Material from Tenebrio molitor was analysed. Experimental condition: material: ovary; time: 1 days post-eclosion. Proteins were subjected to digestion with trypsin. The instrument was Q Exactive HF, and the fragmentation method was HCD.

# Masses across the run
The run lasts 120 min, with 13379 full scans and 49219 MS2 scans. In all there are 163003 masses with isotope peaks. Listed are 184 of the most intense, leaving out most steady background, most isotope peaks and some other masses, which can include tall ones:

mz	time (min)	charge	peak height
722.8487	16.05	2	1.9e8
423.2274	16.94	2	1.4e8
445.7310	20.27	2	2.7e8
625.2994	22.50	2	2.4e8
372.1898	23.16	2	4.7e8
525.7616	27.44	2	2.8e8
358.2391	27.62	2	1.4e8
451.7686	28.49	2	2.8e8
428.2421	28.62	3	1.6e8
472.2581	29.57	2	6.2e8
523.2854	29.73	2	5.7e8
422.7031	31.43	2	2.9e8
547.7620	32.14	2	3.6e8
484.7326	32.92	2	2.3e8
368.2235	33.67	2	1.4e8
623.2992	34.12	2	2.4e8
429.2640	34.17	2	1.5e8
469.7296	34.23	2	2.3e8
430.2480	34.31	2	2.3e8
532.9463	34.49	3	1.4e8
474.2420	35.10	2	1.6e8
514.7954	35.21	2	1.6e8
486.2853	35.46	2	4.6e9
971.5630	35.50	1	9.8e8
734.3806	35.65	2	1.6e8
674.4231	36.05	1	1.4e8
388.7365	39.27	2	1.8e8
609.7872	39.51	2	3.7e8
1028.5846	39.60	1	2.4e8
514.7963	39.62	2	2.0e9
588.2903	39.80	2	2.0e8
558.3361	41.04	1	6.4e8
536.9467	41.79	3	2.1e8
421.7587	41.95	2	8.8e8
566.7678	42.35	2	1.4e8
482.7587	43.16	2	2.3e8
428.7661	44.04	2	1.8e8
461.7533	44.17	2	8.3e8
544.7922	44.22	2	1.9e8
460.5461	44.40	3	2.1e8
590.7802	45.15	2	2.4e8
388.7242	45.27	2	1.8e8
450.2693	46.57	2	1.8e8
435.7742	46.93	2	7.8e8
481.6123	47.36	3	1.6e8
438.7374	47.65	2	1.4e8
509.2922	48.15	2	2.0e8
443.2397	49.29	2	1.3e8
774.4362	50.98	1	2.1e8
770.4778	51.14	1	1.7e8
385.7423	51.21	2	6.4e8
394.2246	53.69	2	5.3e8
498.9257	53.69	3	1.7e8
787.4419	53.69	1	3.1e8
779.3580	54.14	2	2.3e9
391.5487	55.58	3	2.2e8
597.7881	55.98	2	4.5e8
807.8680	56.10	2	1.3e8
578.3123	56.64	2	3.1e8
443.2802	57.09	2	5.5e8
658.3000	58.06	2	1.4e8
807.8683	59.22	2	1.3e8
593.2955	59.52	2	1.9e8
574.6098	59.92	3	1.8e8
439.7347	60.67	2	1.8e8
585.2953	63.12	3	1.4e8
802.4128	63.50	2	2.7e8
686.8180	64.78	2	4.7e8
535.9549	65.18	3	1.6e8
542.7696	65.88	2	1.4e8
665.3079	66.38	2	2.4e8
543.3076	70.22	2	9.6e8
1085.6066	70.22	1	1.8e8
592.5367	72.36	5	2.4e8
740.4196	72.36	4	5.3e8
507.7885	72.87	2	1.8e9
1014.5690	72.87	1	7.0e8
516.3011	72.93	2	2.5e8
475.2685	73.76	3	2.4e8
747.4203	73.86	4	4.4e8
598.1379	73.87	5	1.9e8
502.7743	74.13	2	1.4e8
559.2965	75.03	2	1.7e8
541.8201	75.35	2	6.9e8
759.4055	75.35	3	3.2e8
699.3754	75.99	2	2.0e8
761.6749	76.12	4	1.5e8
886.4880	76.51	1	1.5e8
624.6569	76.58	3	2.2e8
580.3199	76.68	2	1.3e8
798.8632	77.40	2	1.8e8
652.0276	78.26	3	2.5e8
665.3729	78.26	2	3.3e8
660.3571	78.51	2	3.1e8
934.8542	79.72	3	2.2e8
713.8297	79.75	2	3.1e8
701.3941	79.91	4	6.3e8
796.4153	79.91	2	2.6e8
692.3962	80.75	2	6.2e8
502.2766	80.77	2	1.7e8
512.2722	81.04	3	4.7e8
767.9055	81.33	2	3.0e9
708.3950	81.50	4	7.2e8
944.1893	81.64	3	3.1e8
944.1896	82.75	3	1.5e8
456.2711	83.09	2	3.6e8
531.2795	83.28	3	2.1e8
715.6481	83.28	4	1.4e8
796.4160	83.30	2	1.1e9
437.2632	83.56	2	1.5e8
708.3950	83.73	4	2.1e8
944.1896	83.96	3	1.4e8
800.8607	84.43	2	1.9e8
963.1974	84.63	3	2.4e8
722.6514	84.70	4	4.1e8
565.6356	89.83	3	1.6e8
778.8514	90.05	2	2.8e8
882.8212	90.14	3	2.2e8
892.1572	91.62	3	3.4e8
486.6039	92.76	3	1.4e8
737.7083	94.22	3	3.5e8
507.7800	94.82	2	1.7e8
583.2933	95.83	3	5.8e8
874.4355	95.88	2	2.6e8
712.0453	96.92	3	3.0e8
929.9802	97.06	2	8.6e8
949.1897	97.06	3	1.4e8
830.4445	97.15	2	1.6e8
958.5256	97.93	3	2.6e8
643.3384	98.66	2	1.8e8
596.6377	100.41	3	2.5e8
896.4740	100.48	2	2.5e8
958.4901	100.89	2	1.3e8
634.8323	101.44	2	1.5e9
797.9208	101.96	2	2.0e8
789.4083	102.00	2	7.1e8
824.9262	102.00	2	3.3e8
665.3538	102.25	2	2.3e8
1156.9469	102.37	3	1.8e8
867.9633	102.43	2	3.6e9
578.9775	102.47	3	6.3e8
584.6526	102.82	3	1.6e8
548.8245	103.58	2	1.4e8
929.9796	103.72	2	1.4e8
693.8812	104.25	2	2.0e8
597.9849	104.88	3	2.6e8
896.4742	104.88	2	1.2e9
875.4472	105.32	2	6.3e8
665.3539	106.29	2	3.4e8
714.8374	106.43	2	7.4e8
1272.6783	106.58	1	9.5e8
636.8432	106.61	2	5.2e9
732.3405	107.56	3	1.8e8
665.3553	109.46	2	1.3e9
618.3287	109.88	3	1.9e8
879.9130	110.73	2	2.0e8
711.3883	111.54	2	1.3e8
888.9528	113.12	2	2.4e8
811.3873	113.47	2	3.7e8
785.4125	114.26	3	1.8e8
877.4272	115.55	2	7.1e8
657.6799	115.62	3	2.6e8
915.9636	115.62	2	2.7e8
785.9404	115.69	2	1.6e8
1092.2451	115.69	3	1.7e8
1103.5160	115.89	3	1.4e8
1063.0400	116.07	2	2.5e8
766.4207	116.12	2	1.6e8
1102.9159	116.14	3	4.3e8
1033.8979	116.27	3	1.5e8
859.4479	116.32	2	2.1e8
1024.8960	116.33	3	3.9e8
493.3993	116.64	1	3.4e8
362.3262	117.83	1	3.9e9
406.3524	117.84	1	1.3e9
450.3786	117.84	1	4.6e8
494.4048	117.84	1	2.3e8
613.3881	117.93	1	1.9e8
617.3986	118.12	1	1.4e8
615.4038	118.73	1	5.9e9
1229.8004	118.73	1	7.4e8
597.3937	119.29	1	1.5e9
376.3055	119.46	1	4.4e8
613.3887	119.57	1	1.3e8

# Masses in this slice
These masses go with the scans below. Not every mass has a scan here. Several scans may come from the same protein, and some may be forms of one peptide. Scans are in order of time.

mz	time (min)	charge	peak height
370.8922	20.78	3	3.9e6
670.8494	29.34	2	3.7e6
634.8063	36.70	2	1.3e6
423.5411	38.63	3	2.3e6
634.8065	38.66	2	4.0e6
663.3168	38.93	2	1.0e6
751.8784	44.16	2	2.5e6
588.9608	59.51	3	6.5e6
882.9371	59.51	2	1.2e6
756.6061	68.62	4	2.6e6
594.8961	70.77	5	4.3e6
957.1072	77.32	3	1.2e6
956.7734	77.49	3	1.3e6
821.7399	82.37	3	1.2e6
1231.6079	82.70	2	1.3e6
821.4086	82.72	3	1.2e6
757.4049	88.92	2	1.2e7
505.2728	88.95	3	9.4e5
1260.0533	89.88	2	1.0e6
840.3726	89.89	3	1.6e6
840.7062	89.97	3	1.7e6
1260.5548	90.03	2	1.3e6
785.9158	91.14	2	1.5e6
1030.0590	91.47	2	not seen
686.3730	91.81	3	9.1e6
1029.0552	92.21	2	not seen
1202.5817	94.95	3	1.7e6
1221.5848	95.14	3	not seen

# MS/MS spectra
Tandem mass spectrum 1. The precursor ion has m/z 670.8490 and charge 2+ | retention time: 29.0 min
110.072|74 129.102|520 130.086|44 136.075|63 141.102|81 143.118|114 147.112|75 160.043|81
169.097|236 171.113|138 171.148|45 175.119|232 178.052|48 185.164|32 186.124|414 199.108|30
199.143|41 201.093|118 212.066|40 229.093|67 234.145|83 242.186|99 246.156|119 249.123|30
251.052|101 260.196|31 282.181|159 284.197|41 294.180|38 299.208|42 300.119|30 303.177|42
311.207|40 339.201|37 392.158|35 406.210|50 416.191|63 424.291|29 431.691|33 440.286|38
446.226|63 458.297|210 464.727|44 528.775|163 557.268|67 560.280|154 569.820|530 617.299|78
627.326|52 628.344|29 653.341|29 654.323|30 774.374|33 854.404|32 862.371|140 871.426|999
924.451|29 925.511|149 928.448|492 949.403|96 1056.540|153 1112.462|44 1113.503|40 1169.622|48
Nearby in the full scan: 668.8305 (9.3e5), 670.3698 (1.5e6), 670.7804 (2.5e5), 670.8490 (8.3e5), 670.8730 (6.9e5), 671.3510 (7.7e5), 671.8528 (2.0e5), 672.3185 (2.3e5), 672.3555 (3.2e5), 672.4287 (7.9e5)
Call: SDGRPLSPNIER (0.75)
Source protein: Basement membrane-specific heparan sulfate proteoglycan core protein (GEV33_012193, A0A8J6HA11), if the peptide is right
Fragment ions: y1 = 175.119, b4 = 416.191, y10++ = 569.820, y11++ = 627.326, y5 = 628.344, b9 = 924.451, y8 = 925.511
Likely interfering peptide: NNYSPC[Carbamidomethyl]DESVR, 2+, precursor 670.78. Ions: b2 = 229.093, b3 = 392.158, y7 = 862.371, y8 = 949.403, y9 = 1112.462

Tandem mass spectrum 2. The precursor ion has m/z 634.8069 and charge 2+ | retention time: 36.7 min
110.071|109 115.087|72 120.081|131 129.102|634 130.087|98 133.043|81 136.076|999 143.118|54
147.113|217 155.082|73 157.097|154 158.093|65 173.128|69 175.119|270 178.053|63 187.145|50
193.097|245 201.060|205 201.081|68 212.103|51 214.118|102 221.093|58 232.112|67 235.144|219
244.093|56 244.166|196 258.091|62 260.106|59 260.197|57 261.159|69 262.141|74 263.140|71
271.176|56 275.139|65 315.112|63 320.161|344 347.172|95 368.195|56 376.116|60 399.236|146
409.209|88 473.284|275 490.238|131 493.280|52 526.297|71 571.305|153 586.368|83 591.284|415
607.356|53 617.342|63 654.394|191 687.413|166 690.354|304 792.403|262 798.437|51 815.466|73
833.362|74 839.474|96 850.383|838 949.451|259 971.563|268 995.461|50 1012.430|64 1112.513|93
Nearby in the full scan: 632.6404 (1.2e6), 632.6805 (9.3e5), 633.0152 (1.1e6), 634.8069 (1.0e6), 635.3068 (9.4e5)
Call: GVYVC[Carbamidomethyl]VTSNNR (0.99)
Source protein: Basement membrane-specific heparan sulfate proteoglycan core protein (GEV33_012193, A0A8J6HA11)
Fragment ions: a2 = 129.102, imm. C(cam) = 133.043, imm. Y = 136.076, b2 = 157.097, y1-NH3 = 158.093, y1 = 175.119, int VC[Carbamidomethyl]-CO = 232.112, int VY-CO = 235.144, int VC[Carbamidomethyl] = 260.106, int VY = 263.140, b3 = 320.161, y4 = 490.238, y5 = 591.284, y6 = 690.354, y7-NH3 = 833.362, y7 = 850.383, y8 = 949.451, y9 = 1112.513

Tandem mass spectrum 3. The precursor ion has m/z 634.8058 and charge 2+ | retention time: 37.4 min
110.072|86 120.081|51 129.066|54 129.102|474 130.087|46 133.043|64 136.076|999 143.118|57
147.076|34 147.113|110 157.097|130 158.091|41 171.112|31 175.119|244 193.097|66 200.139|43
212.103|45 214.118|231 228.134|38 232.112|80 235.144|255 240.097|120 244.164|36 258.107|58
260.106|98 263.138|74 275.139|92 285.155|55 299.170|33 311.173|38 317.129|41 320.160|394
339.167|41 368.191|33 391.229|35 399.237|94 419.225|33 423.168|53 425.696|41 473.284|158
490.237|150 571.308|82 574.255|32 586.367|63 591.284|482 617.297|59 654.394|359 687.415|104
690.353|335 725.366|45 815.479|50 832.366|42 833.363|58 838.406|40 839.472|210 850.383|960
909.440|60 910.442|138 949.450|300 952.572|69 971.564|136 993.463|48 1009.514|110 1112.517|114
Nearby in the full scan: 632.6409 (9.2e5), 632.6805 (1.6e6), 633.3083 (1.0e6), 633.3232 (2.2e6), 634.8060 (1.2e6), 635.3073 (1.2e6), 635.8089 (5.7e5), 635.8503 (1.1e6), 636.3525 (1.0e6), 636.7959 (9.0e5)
Same precursor as scan 2. The peaks in common include scan 2's b3, y1, y4, y5, y6, y7, y8 and y9.
Call: GVYVC[Carbamidomethyl]VTSNNR (0.99)
Source protein: Basement membrane-specific heparan sulfate proteoglycan core protein (GEV33_012193, A0A8J6HA11)
Fragment ions: a2 = 129.102, imm. C(cam) = 133.043, imm. Y = 136.076, b2 = 157.097, y1-NH3 = 158.091, y1 = 175.119, int VC[Carbamidomethyl]-CO = 232.112, int VY-CO = 235.144, int VC[Carbamidomethyl] = 260.106, int VY = 263.138, b3 = 320.160, b4 = 419.225, int YVC[Carbamidomethyl] = 423.168, y7++ = 425.696, y4 = 490.237, y5-NH3 = 574.255, y5 = 591.284, y6 = 690.353, y7-H2O = 832.366, y7-NH3 = 833.363, y7 = 850.383, y8 = 949.450, y9 = 1112.517

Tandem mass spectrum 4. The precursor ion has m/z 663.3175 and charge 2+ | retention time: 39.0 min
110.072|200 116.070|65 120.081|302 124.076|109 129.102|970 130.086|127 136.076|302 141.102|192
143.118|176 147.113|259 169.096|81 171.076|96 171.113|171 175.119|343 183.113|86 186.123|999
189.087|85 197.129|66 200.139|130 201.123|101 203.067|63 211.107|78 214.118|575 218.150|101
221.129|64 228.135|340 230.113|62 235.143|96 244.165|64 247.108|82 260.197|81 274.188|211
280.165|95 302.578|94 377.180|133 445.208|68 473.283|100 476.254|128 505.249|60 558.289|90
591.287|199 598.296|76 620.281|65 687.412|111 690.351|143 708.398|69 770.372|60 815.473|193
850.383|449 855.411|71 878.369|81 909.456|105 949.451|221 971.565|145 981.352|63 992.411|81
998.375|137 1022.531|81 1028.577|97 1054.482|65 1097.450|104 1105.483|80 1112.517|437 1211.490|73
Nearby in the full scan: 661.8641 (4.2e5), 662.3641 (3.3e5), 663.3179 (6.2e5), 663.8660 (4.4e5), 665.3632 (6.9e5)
Against scan 2, this peptide measures about 57.02 Da heavier. The peaks in common include that scan's y1, y5, y6, y7, y8 and y9. Shifted by that mass: scan 2's b2 to 214.118, b3 to 377.180.
Call: [Carbamidomethyl]-GVYVC[Carbamidomethyl]VTSNNR (0.70)
Source protein: Basement membrane-specific heparan sulfate proteoglycan core protein (GEV33_012193, A0A8J6HA11), if the peptide is right
Fragment ions: imm. Y = 136.076, y1 = 175.119, a2 = 186.123, b2 = 214.118, b3 = 377.180, b4 = 476.254, y5 = 591.287, y6 = 690.351, y7 = 850.383, y8 = 949.451, y9 = 1112.517

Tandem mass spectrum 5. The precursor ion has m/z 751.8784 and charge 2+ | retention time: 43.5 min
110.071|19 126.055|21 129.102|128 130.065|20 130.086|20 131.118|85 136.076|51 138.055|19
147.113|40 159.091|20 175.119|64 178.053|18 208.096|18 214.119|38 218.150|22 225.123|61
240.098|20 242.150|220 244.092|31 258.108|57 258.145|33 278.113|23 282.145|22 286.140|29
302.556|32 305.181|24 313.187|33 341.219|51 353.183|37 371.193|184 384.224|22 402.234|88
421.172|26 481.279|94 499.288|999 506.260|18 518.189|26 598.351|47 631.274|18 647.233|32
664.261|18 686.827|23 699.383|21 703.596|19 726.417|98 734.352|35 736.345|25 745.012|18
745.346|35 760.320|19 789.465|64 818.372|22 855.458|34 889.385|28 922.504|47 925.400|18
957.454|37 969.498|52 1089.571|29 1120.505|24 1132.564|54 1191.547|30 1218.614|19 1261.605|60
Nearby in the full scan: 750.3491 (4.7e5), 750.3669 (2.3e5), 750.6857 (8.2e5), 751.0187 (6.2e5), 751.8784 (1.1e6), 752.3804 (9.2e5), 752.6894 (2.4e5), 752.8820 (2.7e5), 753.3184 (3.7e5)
Call: IQEYNEGAVPPSAK (0.99)
Source protein: Basement membrane-specific heparan sulfate proteoglycan core protein (GEV33_012193, A0A8J6HA11)
Fragment ions: y1-H2O = 129.102, y1-NH3 = 130.086, imm. Y = 136.076, y1 = 147.113, y2 = 218.150, b2-NH3 = 225.123, int QE-H2O = 240.098, b2 = 242.150, int NE = 244.092, int QE = 258.108, int YN = 278.113, int PPS = 282.145, y3 = 305.181, b3-H2O = 353.183, b3 = 371.193, y4-H2O = 384.224, y4 = 402.234, int QEY = 421.172, y5-H2O = 481.279, y5 = 499.288, y6 = 598.351, b5-NH3 = 631.274, y13-NH3++ = 686.827, y8 = 726.417, b6-NH3 = 760.320, y9 = 855.458, y10 = 969.498, y11 = 1132.564, y12 = 1261.605

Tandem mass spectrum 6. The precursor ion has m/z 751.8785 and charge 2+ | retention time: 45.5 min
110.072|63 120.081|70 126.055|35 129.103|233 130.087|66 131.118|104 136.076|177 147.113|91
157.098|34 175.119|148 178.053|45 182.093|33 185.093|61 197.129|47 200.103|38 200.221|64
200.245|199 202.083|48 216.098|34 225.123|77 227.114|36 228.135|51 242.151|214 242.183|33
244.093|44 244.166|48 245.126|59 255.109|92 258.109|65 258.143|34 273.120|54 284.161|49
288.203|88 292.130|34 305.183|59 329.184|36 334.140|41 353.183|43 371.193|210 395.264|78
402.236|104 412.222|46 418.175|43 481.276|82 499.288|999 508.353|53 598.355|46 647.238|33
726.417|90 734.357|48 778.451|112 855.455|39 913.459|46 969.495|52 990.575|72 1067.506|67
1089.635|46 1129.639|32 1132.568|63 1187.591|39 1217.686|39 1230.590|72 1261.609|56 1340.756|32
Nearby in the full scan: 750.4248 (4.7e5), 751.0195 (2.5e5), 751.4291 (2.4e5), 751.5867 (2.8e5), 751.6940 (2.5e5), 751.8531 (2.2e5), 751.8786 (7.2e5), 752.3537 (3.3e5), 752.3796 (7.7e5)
The same precursor as scan 5, but 2 min later. Shared peaks include scan 5's y4, y5, y6, y8, y9, y10, y11 and y12.
Call: IQEYNEGAVPPSAK (0.99)
Source protein: Basement membrane-specific heparan sulfate proteoglycan core protein (GEV33_012193, A0A8J6HA11)
Fragment ions: y1-H2O = 129.103, y1-NH3 = 130.087, imm. Y = 136.076, y1 = 147.113, int PS-CO = 157.098, int PS = 185.093, int VP = 197.129, int NE-CO = 216.098, b2-NH3 = 225.123, int GAV = 228.135, b2 = 242.151, int NE = 244.093, int QE = 258.109, y3 = 305.183, b3-H2O = 353.183, b3 = 371.193, y4 = 402.236, y5-H2O = 481.276, y5 = 499.288, y6 = 598.355, y8 = 726.417, y9 = 855.455, y10 = 969.495, y11 = 1132.568, y12 = 1261.609

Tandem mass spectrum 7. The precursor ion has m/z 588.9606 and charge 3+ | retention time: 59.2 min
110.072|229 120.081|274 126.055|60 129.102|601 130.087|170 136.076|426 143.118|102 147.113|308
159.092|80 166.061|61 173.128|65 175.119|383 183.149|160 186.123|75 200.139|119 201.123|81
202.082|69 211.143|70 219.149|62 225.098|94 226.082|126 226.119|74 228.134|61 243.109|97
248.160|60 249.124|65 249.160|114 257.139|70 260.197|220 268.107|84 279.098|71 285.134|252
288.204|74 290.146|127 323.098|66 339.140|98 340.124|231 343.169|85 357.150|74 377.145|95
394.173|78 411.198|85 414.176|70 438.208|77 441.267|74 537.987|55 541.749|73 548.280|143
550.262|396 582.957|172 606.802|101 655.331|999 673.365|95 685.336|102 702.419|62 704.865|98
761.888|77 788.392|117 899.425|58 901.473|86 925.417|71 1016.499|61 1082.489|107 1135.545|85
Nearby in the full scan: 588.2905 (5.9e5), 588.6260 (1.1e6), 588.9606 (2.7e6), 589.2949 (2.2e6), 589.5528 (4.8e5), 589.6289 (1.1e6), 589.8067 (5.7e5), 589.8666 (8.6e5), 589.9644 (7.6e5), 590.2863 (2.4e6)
Call: QNNVPLPYTYREDR (0.99)
Source protein: Basement membrane-specific heparan sulfate proteoglycan core protein (GEV33_012193, A0A8J6HA11)
Fragment ions: imm. Y = 136.076, y1 = 175.119, int PL-CO = 183.149, int PL = 211.143, b2-H2O = 225.098, b2-NH3 = 226.082, b2 = 243.109, y2 = 290.146, b3-H2O = 339.140, b3-NH3 = 340.124, b3 = 357.150, y6-H2O++ = 411.198, b4-H2O = 438.208, y8-NH3++ = 541.749, y8++ = 550.262, precursor-H2O+++ = 582.957, y9++ = 606.802, y10++ = 655.331, y11++ = 704.865, y12++ = 761.888, y8-NH3 = 1082.489

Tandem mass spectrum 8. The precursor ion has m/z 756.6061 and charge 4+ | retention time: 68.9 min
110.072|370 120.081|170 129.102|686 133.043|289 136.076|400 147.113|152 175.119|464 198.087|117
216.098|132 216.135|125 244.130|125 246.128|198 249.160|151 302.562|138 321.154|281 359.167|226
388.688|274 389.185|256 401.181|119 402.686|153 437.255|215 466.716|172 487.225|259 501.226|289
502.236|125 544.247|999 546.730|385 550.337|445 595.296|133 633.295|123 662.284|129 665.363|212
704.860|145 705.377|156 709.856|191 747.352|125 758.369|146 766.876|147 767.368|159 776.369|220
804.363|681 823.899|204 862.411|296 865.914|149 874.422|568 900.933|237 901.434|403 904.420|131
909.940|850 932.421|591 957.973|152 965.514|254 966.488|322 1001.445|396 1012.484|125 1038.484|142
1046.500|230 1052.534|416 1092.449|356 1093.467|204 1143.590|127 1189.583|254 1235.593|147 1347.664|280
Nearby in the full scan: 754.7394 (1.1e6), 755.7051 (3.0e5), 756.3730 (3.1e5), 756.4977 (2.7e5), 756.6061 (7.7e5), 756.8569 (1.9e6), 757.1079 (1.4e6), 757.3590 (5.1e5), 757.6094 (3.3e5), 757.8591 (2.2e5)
Call: RSDQGPYQC[Carbamidomethyl]IATNNAGTHSSNVDIYVR (0.99)
Source protein: Basement membrane-specific heparan sulfate proteoglycan core protein (GEV33_012193, A0A8J6HA11)
Fragment ions: imm. H = 110.072, imm. C(cam) = 133.043, imm. Y = 136.076, y1 = 175.119, int TN-H2O = 198.087, int TN = 216.098, b6++ = 321.154, b3 = 359.167, int PYQ = 389.185, int ATNN = 401.181, b7++ = 402.686, y3 = 437.255, b8++ = 466.716, b4 = 487.225, b5 = 544.247, b9++ = 546.730, y4 = 550.337, y10++ = 595.296, y5 = 665.363, y13++ = 709.856, y14-NH3++ = 758.369, y14++ = 766.876, a7 = 776.369, b7 = 804.363, y15++ = 823.899, y16-NH3++ = 865.914, y16++ = 874.422, y17-H2O++ = 900.933, y17-NH3++ = 901.434, y17++ = 909.940, b8 = 932.421, y18-NH3++ = 957.973, y8 = 965.514, y18++ = 966.488, y19++ = 1046.500, y9 = 1052.534, b9 = 1092.449, y10 = 1189.583, y12 = 1347.664

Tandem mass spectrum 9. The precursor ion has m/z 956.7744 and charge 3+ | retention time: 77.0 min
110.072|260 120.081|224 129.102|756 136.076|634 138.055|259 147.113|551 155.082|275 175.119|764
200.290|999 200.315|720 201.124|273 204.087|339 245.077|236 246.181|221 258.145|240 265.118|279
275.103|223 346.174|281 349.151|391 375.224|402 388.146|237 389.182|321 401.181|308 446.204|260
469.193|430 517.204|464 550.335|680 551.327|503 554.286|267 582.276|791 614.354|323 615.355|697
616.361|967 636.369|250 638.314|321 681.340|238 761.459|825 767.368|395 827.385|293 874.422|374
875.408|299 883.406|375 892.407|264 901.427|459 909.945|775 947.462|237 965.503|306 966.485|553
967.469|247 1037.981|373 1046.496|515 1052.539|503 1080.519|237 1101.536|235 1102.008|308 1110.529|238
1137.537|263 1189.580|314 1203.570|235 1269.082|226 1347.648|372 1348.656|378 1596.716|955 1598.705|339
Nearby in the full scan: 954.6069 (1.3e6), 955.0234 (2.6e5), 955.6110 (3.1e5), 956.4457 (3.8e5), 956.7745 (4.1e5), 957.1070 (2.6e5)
Call: SDQGPYQC[Carbamidomethyl]IATNNAGTHSSNVDIYVR picked at isotope +1 (0.99)
Source protein: Basement membrane-specific heparan sulfate proteoglycan core protein (GEV33_012193, A0A8J6HA11)
Fragment ions: imm. H = 110.072, imm. Y = 136.076, y1 = 175.119, b4 = 388.146, int PYQ = 389.182, int QGPY = 446.204, y4 = 550.335, y16++ = 874.422, y17-NH3++ = 901.427, y17++ = 909.945, y8 = 965.503, y18++ = 966.485, y19-NH3++ = 1037.981, y19++ = 1046.496, y9 = 1052.539, y20-H2O++ = 1101.536, y20-NH3++ = 1102.008, y20++ = 1110.529, y10 = 1189.580, y23++ = 1269.082, y12 = 1347.648, y12 13C = 1348.656

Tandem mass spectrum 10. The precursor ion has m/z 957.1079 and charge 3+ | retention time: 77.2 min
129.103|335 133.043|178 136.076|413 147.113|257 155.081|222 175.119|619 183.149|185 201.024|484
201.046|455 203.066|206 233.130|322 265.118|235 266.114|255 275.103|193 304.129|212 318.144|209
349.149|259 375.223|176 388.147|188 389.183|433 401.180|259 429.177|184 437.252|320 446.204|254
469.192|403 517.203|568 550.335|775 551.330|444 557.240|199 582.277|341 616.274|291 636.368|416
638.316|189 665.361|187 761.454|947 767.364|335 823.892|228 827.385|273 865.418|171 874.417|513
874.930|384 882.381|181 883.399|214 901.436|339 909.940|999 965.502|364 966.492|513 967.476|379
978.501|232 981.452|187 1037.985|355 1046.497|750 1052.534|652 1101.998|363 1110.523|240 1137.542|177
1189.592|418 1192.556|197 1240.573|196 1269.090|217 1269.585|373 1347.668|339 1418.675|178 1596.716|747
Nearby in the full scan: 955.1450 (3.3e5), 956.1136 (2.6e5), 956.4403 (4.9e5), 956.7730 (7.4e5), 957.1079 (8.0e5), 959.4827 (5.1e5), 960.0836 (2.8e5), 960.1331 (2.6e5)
Call: SDQGPYQC[Carbamidomethyl]IATNNAGTHSSNVDIYVR picked at isotope +2 (0.99)
Source protein: Basement membrane-specific heparan sulfate proteoglycan core protein (GEV33_012193, A0A8J6HA11)
Fragment ions: imm. C(cam) = 133.043, imm. Y = 136.076, int GP = 155.081, y1 = 175.119, b2 = 203.066, int GPY = 318.144, b4 = 388.147, int PYQ = 389.183, int ATNN = 401.180, y3 = 437.252, int QGPY = 446.204, y4 = 550.335, y5 = 665.361, y15++ = 823.892, y16-H2O++ = 865.418, y16++ = 874.417, y17-NH3++ = 901.436, y17++ = 909.940, y8 = 965.502, y18++ = 966.492, y19-NH3++ = 1037.985, y19++ = 1046.497, y9 = 1052.534, y20++ = 1110.523, y10 = 1189.592, y22++ = 1240.573, y23++ = 1269.090, y23++ 13C = 1269.585, y12 = 1347.668

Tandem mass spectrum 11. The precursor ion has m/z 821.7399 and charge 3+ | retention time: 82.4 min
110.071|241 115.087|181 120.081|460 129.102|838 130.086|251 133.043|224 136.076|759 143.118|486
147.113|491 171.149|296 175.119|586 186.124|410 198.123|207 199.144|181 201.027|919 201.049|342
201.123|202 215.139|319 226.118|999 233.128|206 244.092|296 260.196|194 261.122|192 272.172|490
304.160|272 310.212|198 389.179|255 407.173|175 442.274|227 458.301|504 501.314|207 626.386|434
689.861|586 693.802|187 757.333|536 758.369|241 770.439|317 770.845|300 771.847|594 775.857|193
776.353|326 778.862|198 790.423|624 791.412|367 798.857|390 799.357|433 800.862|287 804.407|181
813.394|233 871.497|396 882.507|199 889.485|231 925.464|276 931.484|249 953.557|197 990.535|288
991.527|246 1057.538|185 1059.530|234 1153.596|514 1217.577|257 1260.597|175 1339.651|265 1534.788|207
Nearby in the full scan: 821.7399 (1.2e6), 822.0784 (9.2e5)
Call: ITISQGSSTELQC[Carbamidomethyl]DATGSPAPTIK picked at isotope +1 (0.85)
Source protein: Basement membrane-specific heparan sulfate proteoglycan core protein (GEV33_012193, A0A8J6HA11)
Fragment ions: y1-H2O = 129.102, y1-NH3 = 130.086, imm. C(cam) = 133.043, y1 = 147.113, b2 = 215.139, y2 = 260.196, b3-H2O = 310.212, y4 = 458.301, y6 = 626.386, y8 = 770.439, y9 = 871.497, y11 = 1057.538, y12 = 1217.577

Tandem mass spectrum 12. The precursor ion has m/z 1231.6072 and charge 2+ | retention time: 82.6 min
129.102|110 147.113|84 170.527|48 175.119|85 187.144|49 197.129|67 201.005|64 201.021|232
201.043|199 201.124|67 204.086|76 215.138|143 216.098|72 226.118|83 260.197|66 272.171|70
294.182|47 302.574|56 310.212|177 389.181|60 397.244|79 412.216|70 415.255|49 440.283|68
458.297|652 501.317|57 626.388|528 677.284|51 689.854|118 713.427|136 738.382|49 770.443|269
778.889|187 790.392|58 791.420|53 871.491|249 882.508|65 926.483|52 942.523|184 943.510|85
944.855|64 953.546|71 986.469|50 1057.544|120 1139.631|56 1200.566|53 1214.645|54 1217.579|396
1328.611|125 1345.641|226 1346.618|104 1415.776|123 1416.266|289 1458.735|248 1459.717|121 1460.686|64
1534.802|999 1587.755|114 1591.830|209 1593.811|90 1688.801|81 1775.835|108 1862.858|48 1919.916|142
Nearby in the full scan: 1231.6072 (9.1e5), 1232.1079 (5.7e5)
Call: ITISQGSSTELQC[Carbamidomethyl]DATGSPAPTIK (0.99)
Source protein: Basement membrane-specific heparan sulfate proteoglycan core protein (GEV33_012193, A0A8J6HA11)
Fragment ions: y1-H2O = 129.102, y1 = 147.113, a2 = 187.144, b2-H2O = 197.129, int IS = 201.124, b2 = 215.138, int SQ = 216.098, y2 = 260.197, b3-H2O = 310.212, b4-H2O = 397.244, b4 = 415.255, y4-H2O = 440.283, y4 = 458.297, y6 = 626.388, y7 = 713.427, y8 = 770.443, y9 = 871.491, y10 = 942.523, b10-H2O = 986.469, y11 = 1057.544, y12-NH3 = 1200.566, y12 = 1217.579, y13-NH3 = 1328.611, y13 = 1345.641, y14 = 1458.735, y15 = 1587.755, y16 = 1688.801, y17 = 1775.835, y18 = 1862.858, y19 = 1919.916

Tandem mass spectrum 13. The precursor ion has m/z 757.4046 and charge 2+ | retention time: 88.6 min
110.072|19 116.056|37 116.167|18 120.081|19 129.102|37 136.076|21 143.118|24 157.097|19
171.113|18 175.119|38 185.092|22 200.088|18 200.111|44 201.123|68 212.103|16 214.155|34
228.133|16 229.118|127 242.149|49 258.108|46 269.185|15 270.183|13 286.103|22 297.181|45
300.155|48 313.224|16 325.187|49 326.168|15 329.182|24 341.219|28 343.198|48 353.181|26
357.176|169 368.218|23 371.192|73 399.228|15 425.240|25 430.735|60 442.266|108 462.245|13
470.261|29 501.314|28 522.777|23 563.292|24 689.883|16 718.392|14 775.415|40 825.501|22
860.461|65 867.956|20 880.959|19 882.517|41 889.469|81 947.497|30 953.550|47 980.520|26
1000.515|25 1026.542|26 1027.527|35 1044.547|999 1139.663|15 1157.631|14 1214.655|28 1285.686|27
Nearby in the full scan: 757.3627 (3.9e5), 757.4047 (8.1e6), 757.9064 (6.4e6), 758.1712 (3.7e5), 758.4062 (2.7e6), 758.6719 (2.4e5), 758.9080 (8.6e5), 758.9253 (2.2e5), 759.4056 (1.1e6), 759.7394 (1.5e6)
Call: VEAGIPSPTVTWTR (0.99)
Source protein: Basement membrane-specific heparan sulfate proteoglycan core protein (GEV33_012193, A0A8J6HA11)
Fragment ions: int GI-CO = 143.118, int PS-CO = 157.097, int GI = 171.113, y1 = 175.119, int PS = 185.092, a2 = 201.123, b2 = 229.118, int AGI = 242.149, int EAG = 258.108, b3 = 300.155, a4 = 329.182, b4 = 357.176, int EAGI = 371.192, y7++ = 430.735, a5 = 442.266, y3 = 462.245, b5 = 470.261, y9++ = 522.777, y4 = 563.292, y7 = 860.461, y8 = 947.497, y9-H2O = 1026.542, y9-NH3 = 1027.527, y9 = 1044.547, y10 = 1157.631, y11 = 1214.655, y12 = 1285.686

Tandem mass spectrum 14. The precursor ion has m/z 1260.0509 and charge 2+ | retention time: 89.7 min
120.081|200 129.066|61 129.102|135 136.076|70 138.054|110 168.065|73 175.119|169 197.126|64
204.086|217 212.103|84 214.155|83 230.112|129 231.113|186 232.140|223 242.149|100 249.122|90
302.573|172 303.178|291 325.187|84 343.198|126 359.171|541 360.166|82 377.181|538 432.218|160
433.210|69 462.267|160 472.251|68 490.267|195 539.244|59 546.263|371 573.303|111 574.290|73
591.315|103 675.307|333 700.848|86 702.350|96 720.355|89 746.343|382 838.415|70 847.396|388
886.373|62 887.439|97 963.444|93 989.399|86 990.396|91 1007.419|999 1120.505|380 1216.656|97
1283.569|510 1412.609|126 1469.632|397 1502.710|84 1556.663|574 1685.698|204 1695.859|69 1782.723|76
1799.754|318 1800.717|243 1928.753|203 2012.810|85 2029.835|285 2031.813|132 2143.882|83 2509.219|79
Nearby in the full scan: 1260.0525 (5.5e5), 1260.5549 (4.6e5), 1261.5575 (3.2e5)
Call: FTQITENESGEYIC[Carbamidomethyl]TAENEAGR (0.99)
Source protein: Basement membrane-specific heparan sulfate proteoglycan core protein (GEV33_012193, A0A8J6HA11)
Fragment ions: imm. F = 120.081, int AG = 129.066, imm. Y = 136.076, y1 = 175.119, int TQ-H2O = 212.103, int QI-CO = 214.155, int TQ = 230.112, b2-H2O = 231.113, y2 = 232.140, int QI = 242.149, b2 = 249.122, y3 = 303.178, int TQI-H2O = 325.187, int TQI = 343.198, b3-H2O = 359.171, b3 = 377.181, y4 = 432.218, b4-H2O = 472.251, b4 = 490.267, y5 = 546.263, b5-H2O = 573.303, b5-NH3 = 574.290, b5 = 591.315, y6 = 675.307, b6-H2O = 702.350, b6 = 720.355, y7 = 746.343, y8 = 847.396, b8 = 963.444, y9-H2O = 989.399, y9-NH3 = 990.396, y9 = 1007.419, y10 = 1120.505, y11 = 1283.569, y12 = 1412.609, y13 = 1469.632, y14 = 1556.663, y15 = 1685.698, y16-NH3 = 1782.723, y16 = 1799.754, y18-NH3 = 2012.810, y18 = 2029.835

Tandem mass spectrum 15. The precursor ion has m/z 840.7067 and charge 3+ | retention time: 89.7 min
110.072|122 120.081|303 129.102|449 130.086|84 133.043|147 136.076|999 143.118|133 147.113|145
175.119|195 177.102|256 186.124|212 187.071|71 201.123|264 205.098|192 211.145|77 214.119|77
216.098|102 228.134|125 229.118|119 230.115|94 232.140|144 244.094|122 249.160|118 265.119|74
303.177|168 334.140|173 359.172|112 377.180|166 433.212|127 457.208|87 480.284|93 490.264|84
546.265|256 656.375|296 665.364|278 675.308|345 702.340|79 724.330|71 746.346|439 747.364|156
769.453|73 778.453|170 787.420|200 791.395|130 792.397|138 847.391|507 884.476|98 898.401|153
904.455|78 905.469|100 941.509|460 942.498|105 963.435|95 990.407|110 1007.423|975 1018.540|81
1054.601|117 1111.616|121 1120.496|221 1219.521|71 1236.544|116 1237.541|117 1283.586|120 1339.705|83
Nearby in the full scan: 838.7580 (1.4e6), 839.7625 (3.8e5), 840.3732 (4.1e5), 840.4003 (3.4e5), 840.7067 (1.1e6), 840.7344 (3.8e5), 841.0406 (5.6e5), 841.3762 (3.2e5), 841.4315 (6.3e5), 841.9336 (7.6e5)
Call: FTQITENESGEYIC[Carbamidomethyl]TAENEAGR picked at isotope +1 (0.99)
Source protein: Basement membrane-specific heparan sulfate proteoglycan core protein (GEV33_012193, A0A8J6HA11)
Fragment ions: imm. F = 120.081, imm. C(cam) = 133.043, imm. Y = 136.076, y1 = 175.119, int GE = 187.071, int EN-CO = 216.098, int TQ = 230.115, y2 = 232.140, int EN = 244.094, y5-NH3++ = 265.119, y3 = 303.177, b3-H2O = 359.172, b3 = 377.180, b4 = 490.264, y5 = 546.265, y6 = 675.308, b6-H2O = 702.340, y7 = 746.346, y8 = 847.391, b8 = 963.435, y9-NH3 = 990.407, y9 = 1007.423, y10 = 1120.496, b11-NH3 = 1219.521, b11 = 1236.544, b11 13C = 1237.541, y11 = 1283.586

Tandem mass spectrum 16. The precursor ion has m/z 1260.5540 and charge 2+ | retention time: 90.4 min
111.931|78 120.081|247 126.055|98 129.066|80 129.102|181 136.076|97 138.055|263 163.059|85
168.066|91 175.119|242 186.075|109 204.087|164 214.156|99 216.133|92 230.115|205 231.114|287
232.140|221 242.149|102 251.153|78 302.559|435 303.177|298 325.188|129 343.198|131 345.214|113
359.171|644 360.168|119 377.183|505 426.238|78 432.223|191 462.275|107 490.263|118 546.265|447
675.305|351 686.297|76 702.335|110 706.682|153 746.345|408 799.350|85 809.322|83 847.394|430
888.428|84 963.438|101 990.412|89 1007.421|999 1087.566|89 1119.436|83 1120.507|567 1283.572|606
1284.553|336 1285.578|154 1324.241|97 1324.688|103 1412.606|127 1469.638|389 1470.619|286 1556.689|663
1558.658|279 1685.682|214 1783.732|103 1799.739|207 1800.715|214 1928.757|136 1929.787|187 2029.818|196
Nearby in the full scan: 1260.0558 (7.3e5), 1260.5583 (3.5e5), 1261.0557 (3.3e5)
Call: FTQITENESGEYIC[Carbamidomethyl]TAENEAGR picked at isotope +1 (0.99)
Source protein: Basement membrane-specific heparan sulfate proteoglycan core protein (GEV33_012193, A0A8J6HA11)
Fragment ions: imm. F = 120.081, int AG = 129.066, imm. Y = 136.076, y1 = 175.119, int QI-CO = 214.156, int TQ = 230.115, b2-H2O = 231.114, y2 = 232.140, int QI = 242.149, y3 = 303.177, int TQI-H2O = 325.188, int TQI = 343.198, b3-H2O = 359.171, b3 = 377.183, y4 = 432.223, b4 = 490.263, y5 = 546.265, y6 = 675.305, b6-H2O = 702.335, y7 = 746.345, y8 = 847.394, b8 = 963.438, y9-NH3 = 990.412, y9 = 1007.421, y10 = 1120.507, y11 = 1283.572, y12 = 1412.606, y13 = 1469.638, y14 = 1556.689, y15 = 1685.682, y16 = 1799.739, y17 = 1928.757, y18 = 2029.818

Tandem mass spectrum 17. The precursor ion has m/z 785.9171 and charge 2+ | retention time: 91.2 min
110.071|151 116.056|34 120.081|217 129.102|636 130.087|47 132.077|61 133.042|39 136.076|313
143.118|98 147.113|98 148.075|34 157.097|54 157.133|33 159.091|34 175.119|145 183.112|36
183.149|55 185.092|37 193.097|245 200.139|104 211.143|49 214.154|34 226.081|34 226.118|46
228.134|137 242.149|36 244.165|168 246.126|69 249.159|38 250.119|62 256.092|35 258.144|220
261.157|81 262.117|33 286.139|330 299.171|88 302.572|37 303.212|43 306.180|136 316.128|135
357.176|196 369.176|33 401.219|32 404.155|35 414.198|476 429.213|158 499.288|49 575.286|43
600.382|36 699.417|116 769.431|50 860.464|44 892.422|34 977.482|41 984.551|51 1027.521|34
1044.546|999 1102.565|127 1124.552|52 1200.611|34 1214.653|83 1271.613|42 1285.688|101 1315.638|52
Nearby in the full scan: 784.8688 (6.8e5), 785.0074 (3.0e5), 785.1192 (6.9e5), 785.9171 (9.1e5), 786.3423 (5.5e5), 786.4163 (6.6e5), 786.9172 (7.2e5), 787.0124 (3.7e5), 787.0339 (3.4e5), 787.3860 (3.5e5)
Against scan 13, the neutral mass is about 57.03 Da heavier. The peaks in common include that scan's y1, y7, y9, y11 and y12. Shifted by that mass: that scan's b2 to 286.139, b3 to 357.176, b4 to 414.198.
Call: [Carbamidomethyl]-VEAGIPSPTVTWTR (0.90)
Source protein: Basement membrane-specific heparan sulfate proteoglycan core protein (GEV33_012193, A0A8J6HA11)
Fragment ions: a1 = 129.102, b1 = 157.097, imm. W = 159.091, y1 = 175.119, int IP-CO = 183.149, int PS = 185.092, int IP = 211.143, int AGI = 242.149, a2 = 258.144, b2 = 286.139, b3 = 357.176, b4 = 414.198, y7 = 860.464, y9-NH3 = 1027.521, y9 = 1044.546, y11 = 1214.653, y12 = 1285.688

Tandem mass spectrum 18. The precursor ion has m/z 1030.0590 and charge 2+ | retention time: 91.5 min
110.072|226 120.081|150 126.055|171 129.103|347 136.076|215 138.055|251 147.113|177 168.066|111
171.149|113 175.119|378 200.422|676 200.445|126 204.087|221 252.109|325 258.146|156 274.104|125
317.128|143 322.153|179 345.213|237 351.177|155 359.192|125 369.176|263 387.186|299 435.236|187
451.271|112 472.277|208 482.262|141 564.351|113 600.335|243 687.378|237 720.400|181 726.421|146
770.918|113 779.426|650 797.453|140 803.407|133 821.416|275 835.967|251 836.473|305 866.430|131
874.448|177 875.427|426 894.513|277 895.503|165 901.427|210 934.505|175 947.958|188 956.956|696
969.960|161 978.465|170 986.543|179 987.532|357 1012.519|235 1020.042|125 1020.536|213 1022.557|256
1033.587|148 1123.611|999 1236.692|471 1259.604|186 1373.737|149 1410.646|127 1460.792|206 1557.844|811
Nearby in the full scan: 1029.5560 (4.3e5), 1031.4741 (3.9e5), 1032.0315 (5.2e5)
Call: LGSELPSHITQSGSVLYIR picked at isotope +2 (0.99)
Source protein: Basement membrane-specific heparan sulfate proteoglycan core protein (GEV33_012193, A0A8J6HA11)
Fragment ions: imm. H = 110.072, imm. Y = 136.076, y1 = 175.119, b3 = 258.146, int GSE = 274.104, int PSH = 322.153, a4 = 359.192, b4-H2O = 369.176, b4 = 387.186, int LPSH = 435.236, y3 = 451.271, b5-H2O = 482.262, y4 = 564.351, y12++ = 687.378, y14-NH3++ = 770.918, y14++ = 779.426, b8-H2O = 803.407, b8 = 821.416, y15++ = 835.967, y15++ 13C = 836.473, y8 = 894.513, b9 = 934.505, precursor-H2O++ = 1020.042, precursor-NH3++ = 1020.536, y9 = 1022.557, y10 = 1123.611, y11 = 1236.692, y12 = 1373.737, y13 = 1460.792, y14 = 1557.844

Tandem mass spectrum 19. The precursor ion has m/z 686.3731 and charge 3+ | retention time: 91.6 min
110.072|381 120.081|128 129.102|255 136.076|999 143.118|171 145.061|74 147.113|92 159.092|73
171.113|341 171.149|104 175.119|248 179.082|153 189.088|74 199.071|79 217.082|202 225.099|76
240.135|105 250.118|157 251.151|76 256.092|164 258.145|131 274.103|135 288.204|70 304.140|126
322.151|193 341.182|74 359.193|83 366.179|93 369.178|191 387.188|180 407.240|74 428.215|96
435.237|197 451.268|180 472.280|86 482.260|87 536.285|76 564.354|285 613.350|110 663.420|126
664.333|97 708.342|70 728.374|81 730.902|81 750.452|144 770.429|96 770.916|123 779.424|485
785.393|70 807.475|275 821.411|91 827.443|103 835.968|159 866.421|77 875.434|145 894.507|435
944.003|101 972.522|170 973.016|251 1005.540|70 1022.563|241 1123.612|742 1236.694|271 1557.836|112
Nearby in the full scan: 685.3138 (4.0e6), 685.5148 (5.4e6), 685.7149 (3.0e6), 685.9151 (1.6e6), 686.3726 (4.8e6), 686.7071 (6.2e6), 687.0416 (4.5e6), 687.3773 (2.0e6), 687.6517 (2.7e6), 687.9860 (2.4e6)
Call: LGSELPSHITQSGSVLYIR (0.99)
Source protein: Basement membrane-specific heparan sulfate proteoglycan core protein (GEV33_012193, A0A8J6HA11)
Fragment ions: imm. H = 110.072, imm. Y = 136.076, a2 = 143.118, int GS = 145.061, b2 = 171.113, y1 = 175.119, int SE-CO = 189.088, int SE-H2O = 199.071, int SE = 217.082, int SH = 225.099, b3-H2O = 240.135, int HI = 251.151, int GSE-H2O = 256.092, b3 = 258.145, int GSE = 274.103, y2 = 288.204, int PSH-H2O = 304.140, int PSH = 322.151, a4 = 359.193, b4-H2O = 369.178, b4 = 387.188, int LPSH = 435.237, y3 = 451.268, b5-H2O = 482.260, int PSHIT = 536.285, y4 = 564.354, y5 = 663.420, y13++ = 730.902, y6 = 750.452, y14-NH3++ = 770.916, y14++ = 779.424, y7 = 807.475, b8 = 821.411, y15-NH3++ = 827.443, y15++ = 835.968, y8 = 894.507, y17++ = 944.003, y18++ = 972.522, y18++ 13C = 973.016, y9-NH3 = 1005.540, y9 = 1022.563, y10 = 1123.612, y11 = 1236.694, y14 = 1557.836

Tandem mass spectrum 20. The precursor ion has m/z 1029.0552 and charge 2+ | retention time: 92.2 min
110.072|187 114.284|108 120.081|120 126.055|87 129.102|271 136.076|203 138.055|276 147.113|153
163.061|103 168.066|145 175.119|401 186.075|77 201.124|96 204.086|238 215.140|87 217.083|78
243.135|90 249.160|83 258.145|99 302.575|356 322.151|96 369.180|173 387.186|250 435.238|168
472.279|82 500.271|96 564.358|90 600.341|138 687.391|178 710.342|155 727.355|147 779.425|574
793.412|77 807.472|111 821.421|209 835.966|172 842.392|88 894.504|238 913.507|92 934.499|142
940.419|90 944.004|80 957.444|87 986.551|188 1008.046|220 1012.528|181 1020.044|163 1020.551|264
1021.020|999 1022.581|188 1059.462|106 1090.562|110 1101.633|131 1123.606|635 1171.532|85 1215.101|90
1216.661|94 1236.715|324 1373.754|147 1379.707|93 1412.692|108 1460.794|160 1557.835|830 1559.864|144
The same neutral mass as scan 19, at another charge. Shared peaks include scan 19's y4, y7, y8, y10, y14, y14++, y15++ and y17++.
Call: LGSELPSHITQSGSVLYIR (0.99)
Source protein: Basement membrane-specific heparan sulfate proteoglycan core protein (GEV33_012193, A0A8J6HA11)
Fragment ions: imm. H = 110.072, imm. Y = 136.076, y1 = 175.119, int IT = 215.140, int SE = 217.083, int EL = 243.135, b3 = 258.145, int PSH = 322.151, b4-H2O = 369.180, b4 = 387.186, int LPSH = 435.238, a5 = 472.279, b5 = 500.271, y4 = 564.358, y12++ = 687.391, y14++ = 779.425, y7 = 807.472, b8 = 821.421, y15++ = 835.966, y8 = 894.504, b9 = 934.499, y17++ = 944.004, precursor-H2O++ = 1020.044, precursor-NH3++ = 1020.551, y10 = 1123.606, y12 = 1373.754, y13 = 1460.794, y14 = 1557.835

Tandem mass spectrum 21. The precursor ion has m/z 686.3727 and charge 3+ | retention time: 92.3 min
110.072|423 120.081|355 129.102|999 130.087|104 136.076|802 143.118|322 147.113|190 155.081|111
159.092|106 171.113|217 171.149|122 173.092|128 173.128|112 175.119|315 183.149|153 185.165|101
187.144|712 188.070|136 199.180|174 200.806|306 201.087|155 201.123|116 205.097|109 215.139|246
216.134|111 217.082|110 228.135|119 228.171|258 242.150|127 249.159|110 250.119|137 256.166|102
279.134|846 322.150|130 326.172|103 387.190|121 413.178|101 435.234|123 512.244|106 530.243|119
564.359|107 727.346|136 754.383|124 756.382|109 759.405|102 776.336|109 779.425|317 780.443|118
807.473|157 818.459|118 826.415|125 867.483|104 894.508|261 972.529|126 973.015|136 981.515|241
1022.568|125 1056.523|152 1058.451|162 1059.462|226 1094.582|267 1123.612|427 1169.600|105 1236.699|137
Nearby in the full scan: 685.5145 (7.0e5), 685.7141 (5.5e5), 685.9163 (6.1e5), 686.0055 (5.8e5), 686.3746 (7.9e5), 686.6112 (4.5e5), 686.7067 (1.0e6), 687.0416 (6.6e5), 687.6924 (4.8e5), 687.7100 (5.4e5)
The same neutral mass as scan 20, in a different charge state and at about the same time. Recurring here: that scan's b4, y1, y4, y7, y8, y10 and y14++.
Call: LGSELPSHITQSGSVLYIR (0.99)
Source protein: Basement membrane-specific heparan sulfate proteoglycan core protein (GEV33_012193, A0A8J6HA11)
Fragment ions: imm. H = 110.072, imm. Y = 136.076, a2 = 143.118, b2 = 171.113, y1 = 175.119, int PSH = 322.150, b4 = 387.190, int LPSH = 435.234, y4 = 564.359, y14++ = 779.425, y7 = 807.473, y8 = 894.508, y18++ = 972.529, y9 = 1022.568, y10 = 1123.612, y11 = 1236.699

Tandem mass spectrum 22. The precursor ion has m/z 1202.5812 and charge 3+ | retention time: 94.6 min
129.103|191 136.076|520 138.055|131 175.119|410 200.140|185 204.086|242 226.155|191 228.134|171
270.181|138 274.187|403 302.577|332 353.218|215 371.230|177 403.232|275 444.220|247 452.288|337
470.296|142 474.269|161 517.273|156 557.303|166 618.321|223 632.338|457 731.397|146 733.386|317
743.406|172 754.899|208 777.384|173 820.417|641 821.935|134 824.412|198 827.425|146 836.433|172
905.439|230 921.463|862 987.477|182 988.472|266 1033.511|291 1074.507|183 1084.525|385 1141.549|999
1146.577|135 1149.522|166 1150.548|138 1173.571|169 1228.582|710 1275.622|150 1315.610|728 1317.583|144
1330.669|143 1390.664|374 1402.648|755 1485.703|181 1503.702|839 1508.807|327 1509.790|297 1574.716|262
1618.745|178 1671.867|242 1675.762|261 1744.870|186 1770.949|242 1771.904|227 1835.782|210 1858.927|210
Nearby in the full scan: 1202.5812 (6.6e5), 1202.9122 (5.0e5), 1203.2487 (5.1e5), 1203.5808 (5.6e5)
Call: GVLTVQSPKPEDSGLYVC[Carbamidomethyl]TATSSSGYTSTGTAEVR (0.99)
Source protein: Basement membrane-specific heparan sulfate proteoglycan core protein (GEV33_012193, A0A8J6HA11)
Fragment ions: a2 = 129.103, imm. Y = 136.076, y1 = 175.119, int VQ-CO = 200.140, int PK = 226.155, int VQ = 228.134, b3 = 270.181, y2 = 274.187, b4-H2O = 353.218, b4 = 371.230, y3 = 403.232, b5-H2O = 452.288, b5 = 470.296, y4 = 474.269, y5-H2O = 557.303, y6 = 632.338, y7 = 733.386, b15++ = 754.899, y8 = 820.417, b16-H2O++ = 827.425, b16++ = 836.433, y9 = 921.463, y10 = 1084.525, y11 = 1141.549, y33+++ = 1150.548, y12 = 1228.582, y13 = 1315.610, y14 = 1402.648, y15-H2O = 1485.703, y15 = 1503.702, b15 = 1508.807, y16 = 1574.716, b16 = 1671.867, y17 = 1675.762, b17 = 1770.949, y18 = 1835.782

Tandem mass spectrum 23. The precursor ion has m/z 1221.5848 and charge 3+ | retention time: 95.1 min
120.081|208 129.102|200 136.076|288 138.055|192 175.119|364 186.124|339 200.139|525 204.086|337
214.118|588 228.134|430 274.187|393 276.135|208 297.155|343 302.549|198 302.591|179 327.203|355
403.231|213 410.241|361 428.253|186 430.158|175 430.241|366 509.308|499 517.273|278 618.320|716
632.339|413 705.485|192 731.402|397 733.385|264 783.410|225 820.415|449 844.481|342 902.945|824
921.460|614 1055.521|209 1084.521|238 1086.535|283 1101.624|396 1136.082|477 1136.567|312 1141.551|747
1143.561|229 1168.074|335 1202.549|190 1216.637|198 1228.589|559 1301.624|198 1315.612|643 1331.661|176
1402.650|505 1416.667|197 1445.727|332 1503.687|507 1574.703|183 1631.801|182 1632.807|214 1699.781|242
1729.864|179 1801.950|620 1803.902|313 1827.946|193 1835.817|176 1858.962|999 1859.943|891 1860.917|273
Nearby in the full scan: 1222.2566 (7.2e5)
Against scan 22, this peptide measures about 57.01 Da heavier. Shared peaks include scan 22's y10, y11, y12, y13, y14, y15, y16 and y18. Moved by the same mass, divided by the ion's charge: scan 22's b15++ to 783.410, b17 to 1827.946.
Call: [Carbamidomethyl]-GVLTVQSPKPEDSGLYVC[Carbamidomethyl]TATSSSGYTSTGTAEVR (0.70)
Source protein: Basement membrane-specific heparan sulfate proteoglycan core protein (GEV33_012193, A0A8J6HA11), if the peptide is right
Fragment ions: imm. Y = 136.076, y1 = 175.119, a2 = 186.124, int VQ-CO = 200.139, b2 = 214.118, int VQ = 228.134, y2 = 274.187, b3 = 327.203, y3 = 403.231, b4-H2O = 410.241, b4 = 428.253, b5-H2O = 509.308, y6 = 632.339, y7 = 733.385, b15++ = 783.410, y8 = 820.415, y9 = 921.460, y10 = 1084.521, y11 = 1141.551, y12 = 1228.589, y13 = 1315.612, y14 = 1402.650, y15 = 1503.687, y16 = 1574.703, b17 = 1827.946, y18 = 1835.817

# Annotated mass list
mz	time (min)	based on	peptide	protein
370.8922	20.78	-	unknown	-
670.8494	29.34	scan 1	SDGRPLSPNIER (uncertain)	Basement membrane-specific heparan sulfate proteoglycan core protein (A0A8J6HA11), if the peptide is right
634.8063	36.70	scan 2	GVYVC[Carbamidomethyl]VTSNNR	Basement membrane-specific heparan sulfate proteoglycan core protein (A0A8J6HA11)
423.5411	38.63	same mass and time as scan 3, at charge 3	GVYVC[Carbamidomethyl]VTSNNR	Basement membrane-specific heparan sulfate proteoglycan core protein (A0A8J6HA11)
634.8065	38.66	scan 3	GVYVC[Carbamidomethyl]VTSNNR	Basement membrane-specific heparan sulfate proteoglycan core protein (A0A8J6HA11)
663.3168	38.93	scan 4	[Carbamidomethyl]-GVYVC[Carbamidomethyl]VTSNNR (uncertain)	Basement membrane-specific heparan sulfate proteoglycan core protein (A0A8J6HA11), if the peptide is right
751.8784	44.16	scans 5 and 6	IQEYNEGAVPPSAK	Basement membrane-specific heparan sulfate proteoglycan core protein (A0A8J6HA11)
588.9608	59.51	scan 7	QNNVPLPYTYREDR	Basement membrane-specific heparan sulfate proteoglycan core protein (A0A8J6HA11)
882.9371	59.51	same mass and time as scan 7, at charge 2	QNNVPLPYTYREDR	Basement membrane-specific heparan sulfate proteoglycan core protein (A0A8J6HA11)
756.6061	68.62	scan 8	RSDQGPYQC[Carbamidomethyl]IATNNAGTHSSNVDIYVR	Basement membrane-specific heparan sulfate proteoglycan core protein (A0A8J6HA11)
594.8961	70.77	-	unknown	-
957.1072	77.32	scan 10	SDQGPYQC[Carbamidomethyl]IATNNAGTHSSNVDIYVR picked at isotope +2	Basement membrane-specific heparan sulfate proteoglycan core protein (A0A8J6HA11)
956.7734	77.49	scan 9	SDQGPYQC[Carbamidomethyl]IATNNAGTHSSNVDIYVR picked at isotope +1	Basement membrane-specific heparan sulfate proteoglycan core protein (A0A8J6HA11)
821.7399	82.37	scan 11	ITISQGSSTELQC[Carbamidomethyl]DATGSPAPTIK picked at isotope +1	Basement membrane-specific heparan sulfate proteoglycan core protein (A0A8J6HA11)
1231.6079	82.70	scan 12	ITISQGSSTELQC[Carbamidomethyl]DATGSPAPTIK	Basement membrane-specific heparan sulfate proteoglycan core protein (A0A8J6HA11)
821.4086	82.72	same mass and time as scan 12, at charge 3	ITISQGSSTELQC[Carbamidomethyl]DATGSPAPTIK	Basement membrane-specific heparan sulfate proteoglycan core protein (A0A8J6HA11)
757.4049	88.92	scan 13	VEAGIPSPTVTWTR	Basement membrane-specific heparan sulfate proteoglycan core protein (A0A8J6HA11)
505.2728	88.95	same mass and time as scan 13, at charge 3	VEAGIPSPTVTWTR	Basement membrane-specific heparan sulfate proteoglycan core protein (A0A8J6HA11)
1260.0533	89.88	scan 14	FTQITENESGEYIC[Carbamidomethyl]TAENEAGR	Basement membrane-specific heparan sulfate proteoglycan core protein (A0A8J6HA11)
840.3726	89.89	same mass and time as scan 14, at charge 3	FTQITENESGEYIC[Carbamidomethyl]TAENEAGR	Basement membrane-specific heparan sulfate proteoglycan core protein (A0A8J6HA11)
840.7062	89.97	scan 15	FTQITENESGEYIC[Carbamidomethyl]TAENEAGR picked at isotope +1	Basement membrane-specific heparan sulfate proteoglycan core protein (A0A8J6HA11)
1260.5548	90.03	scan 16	FTQITENESGEYIC[Carbamidomethyl]TAENEAGR picked at isotope +1	Basement membrane-specific heparan sulfate proteoglycan core protein (A0A8J6HA11)
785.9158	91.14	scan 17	[Carbamidomethyl]-VEAGIPSPTVTWTR	Basement membrane-specific heparan sulfate proteoglycan core protein (A0A8J6HA11)
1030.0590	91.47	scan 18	LGSELPSHITQSGSVLYIR picked at isotope +2	Basement membrane-specific heparan sulfate proteoglycan core protein (A0A8J6HA11)
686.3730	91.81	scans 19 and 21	LGSELPSHITQSGSVLYIR	Basement membrane-specific heparan sulfate proteoglycan core protein (A0A8J6HA11)
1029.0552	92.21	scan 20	LGSELPSHITQSGSVLYIR	Basement membrane-specific heparan sulfate proteoglycan core protein (A0A8J6HA11)
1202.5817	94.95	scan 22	GVLTVQSPKPEDSGLYVC[Carbamidomethyl]TATSSSGYTSTGTAEVR	Basement membrane-specific heparan sulfate proteoglycan core protein (A0A8J6HA11)
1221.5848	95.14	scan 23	[Carbamidomethyl]-GVLTVQSPKPEDSGLYVC[Carbamidomethyl]TATSSSGYTSTGTAEVR (uncertain)	Basement membrane-specific heparan sulfate proteoglycan core protein (A0A8J6HA11), if the peptide is right

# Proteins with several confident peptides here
- Scans 2, 3, 5, 6, 7, 8, 9, 10, 11, 12, 13, 14, 15, 16, 17, 18, 19, 20, 21 and 22: 10 peptides of Basement membrane-specific heparan sulfate proteoglycan core protein (GEV33_012193, A0A8J6HA11). These scans cover residues 2123-2149, 2191-2253, 2259-2282, 2286-2304, 2312-2322, 2363-2376 and 2396-2417 of its 4231 residues. Scans 1, 4 and 23 may belong here too.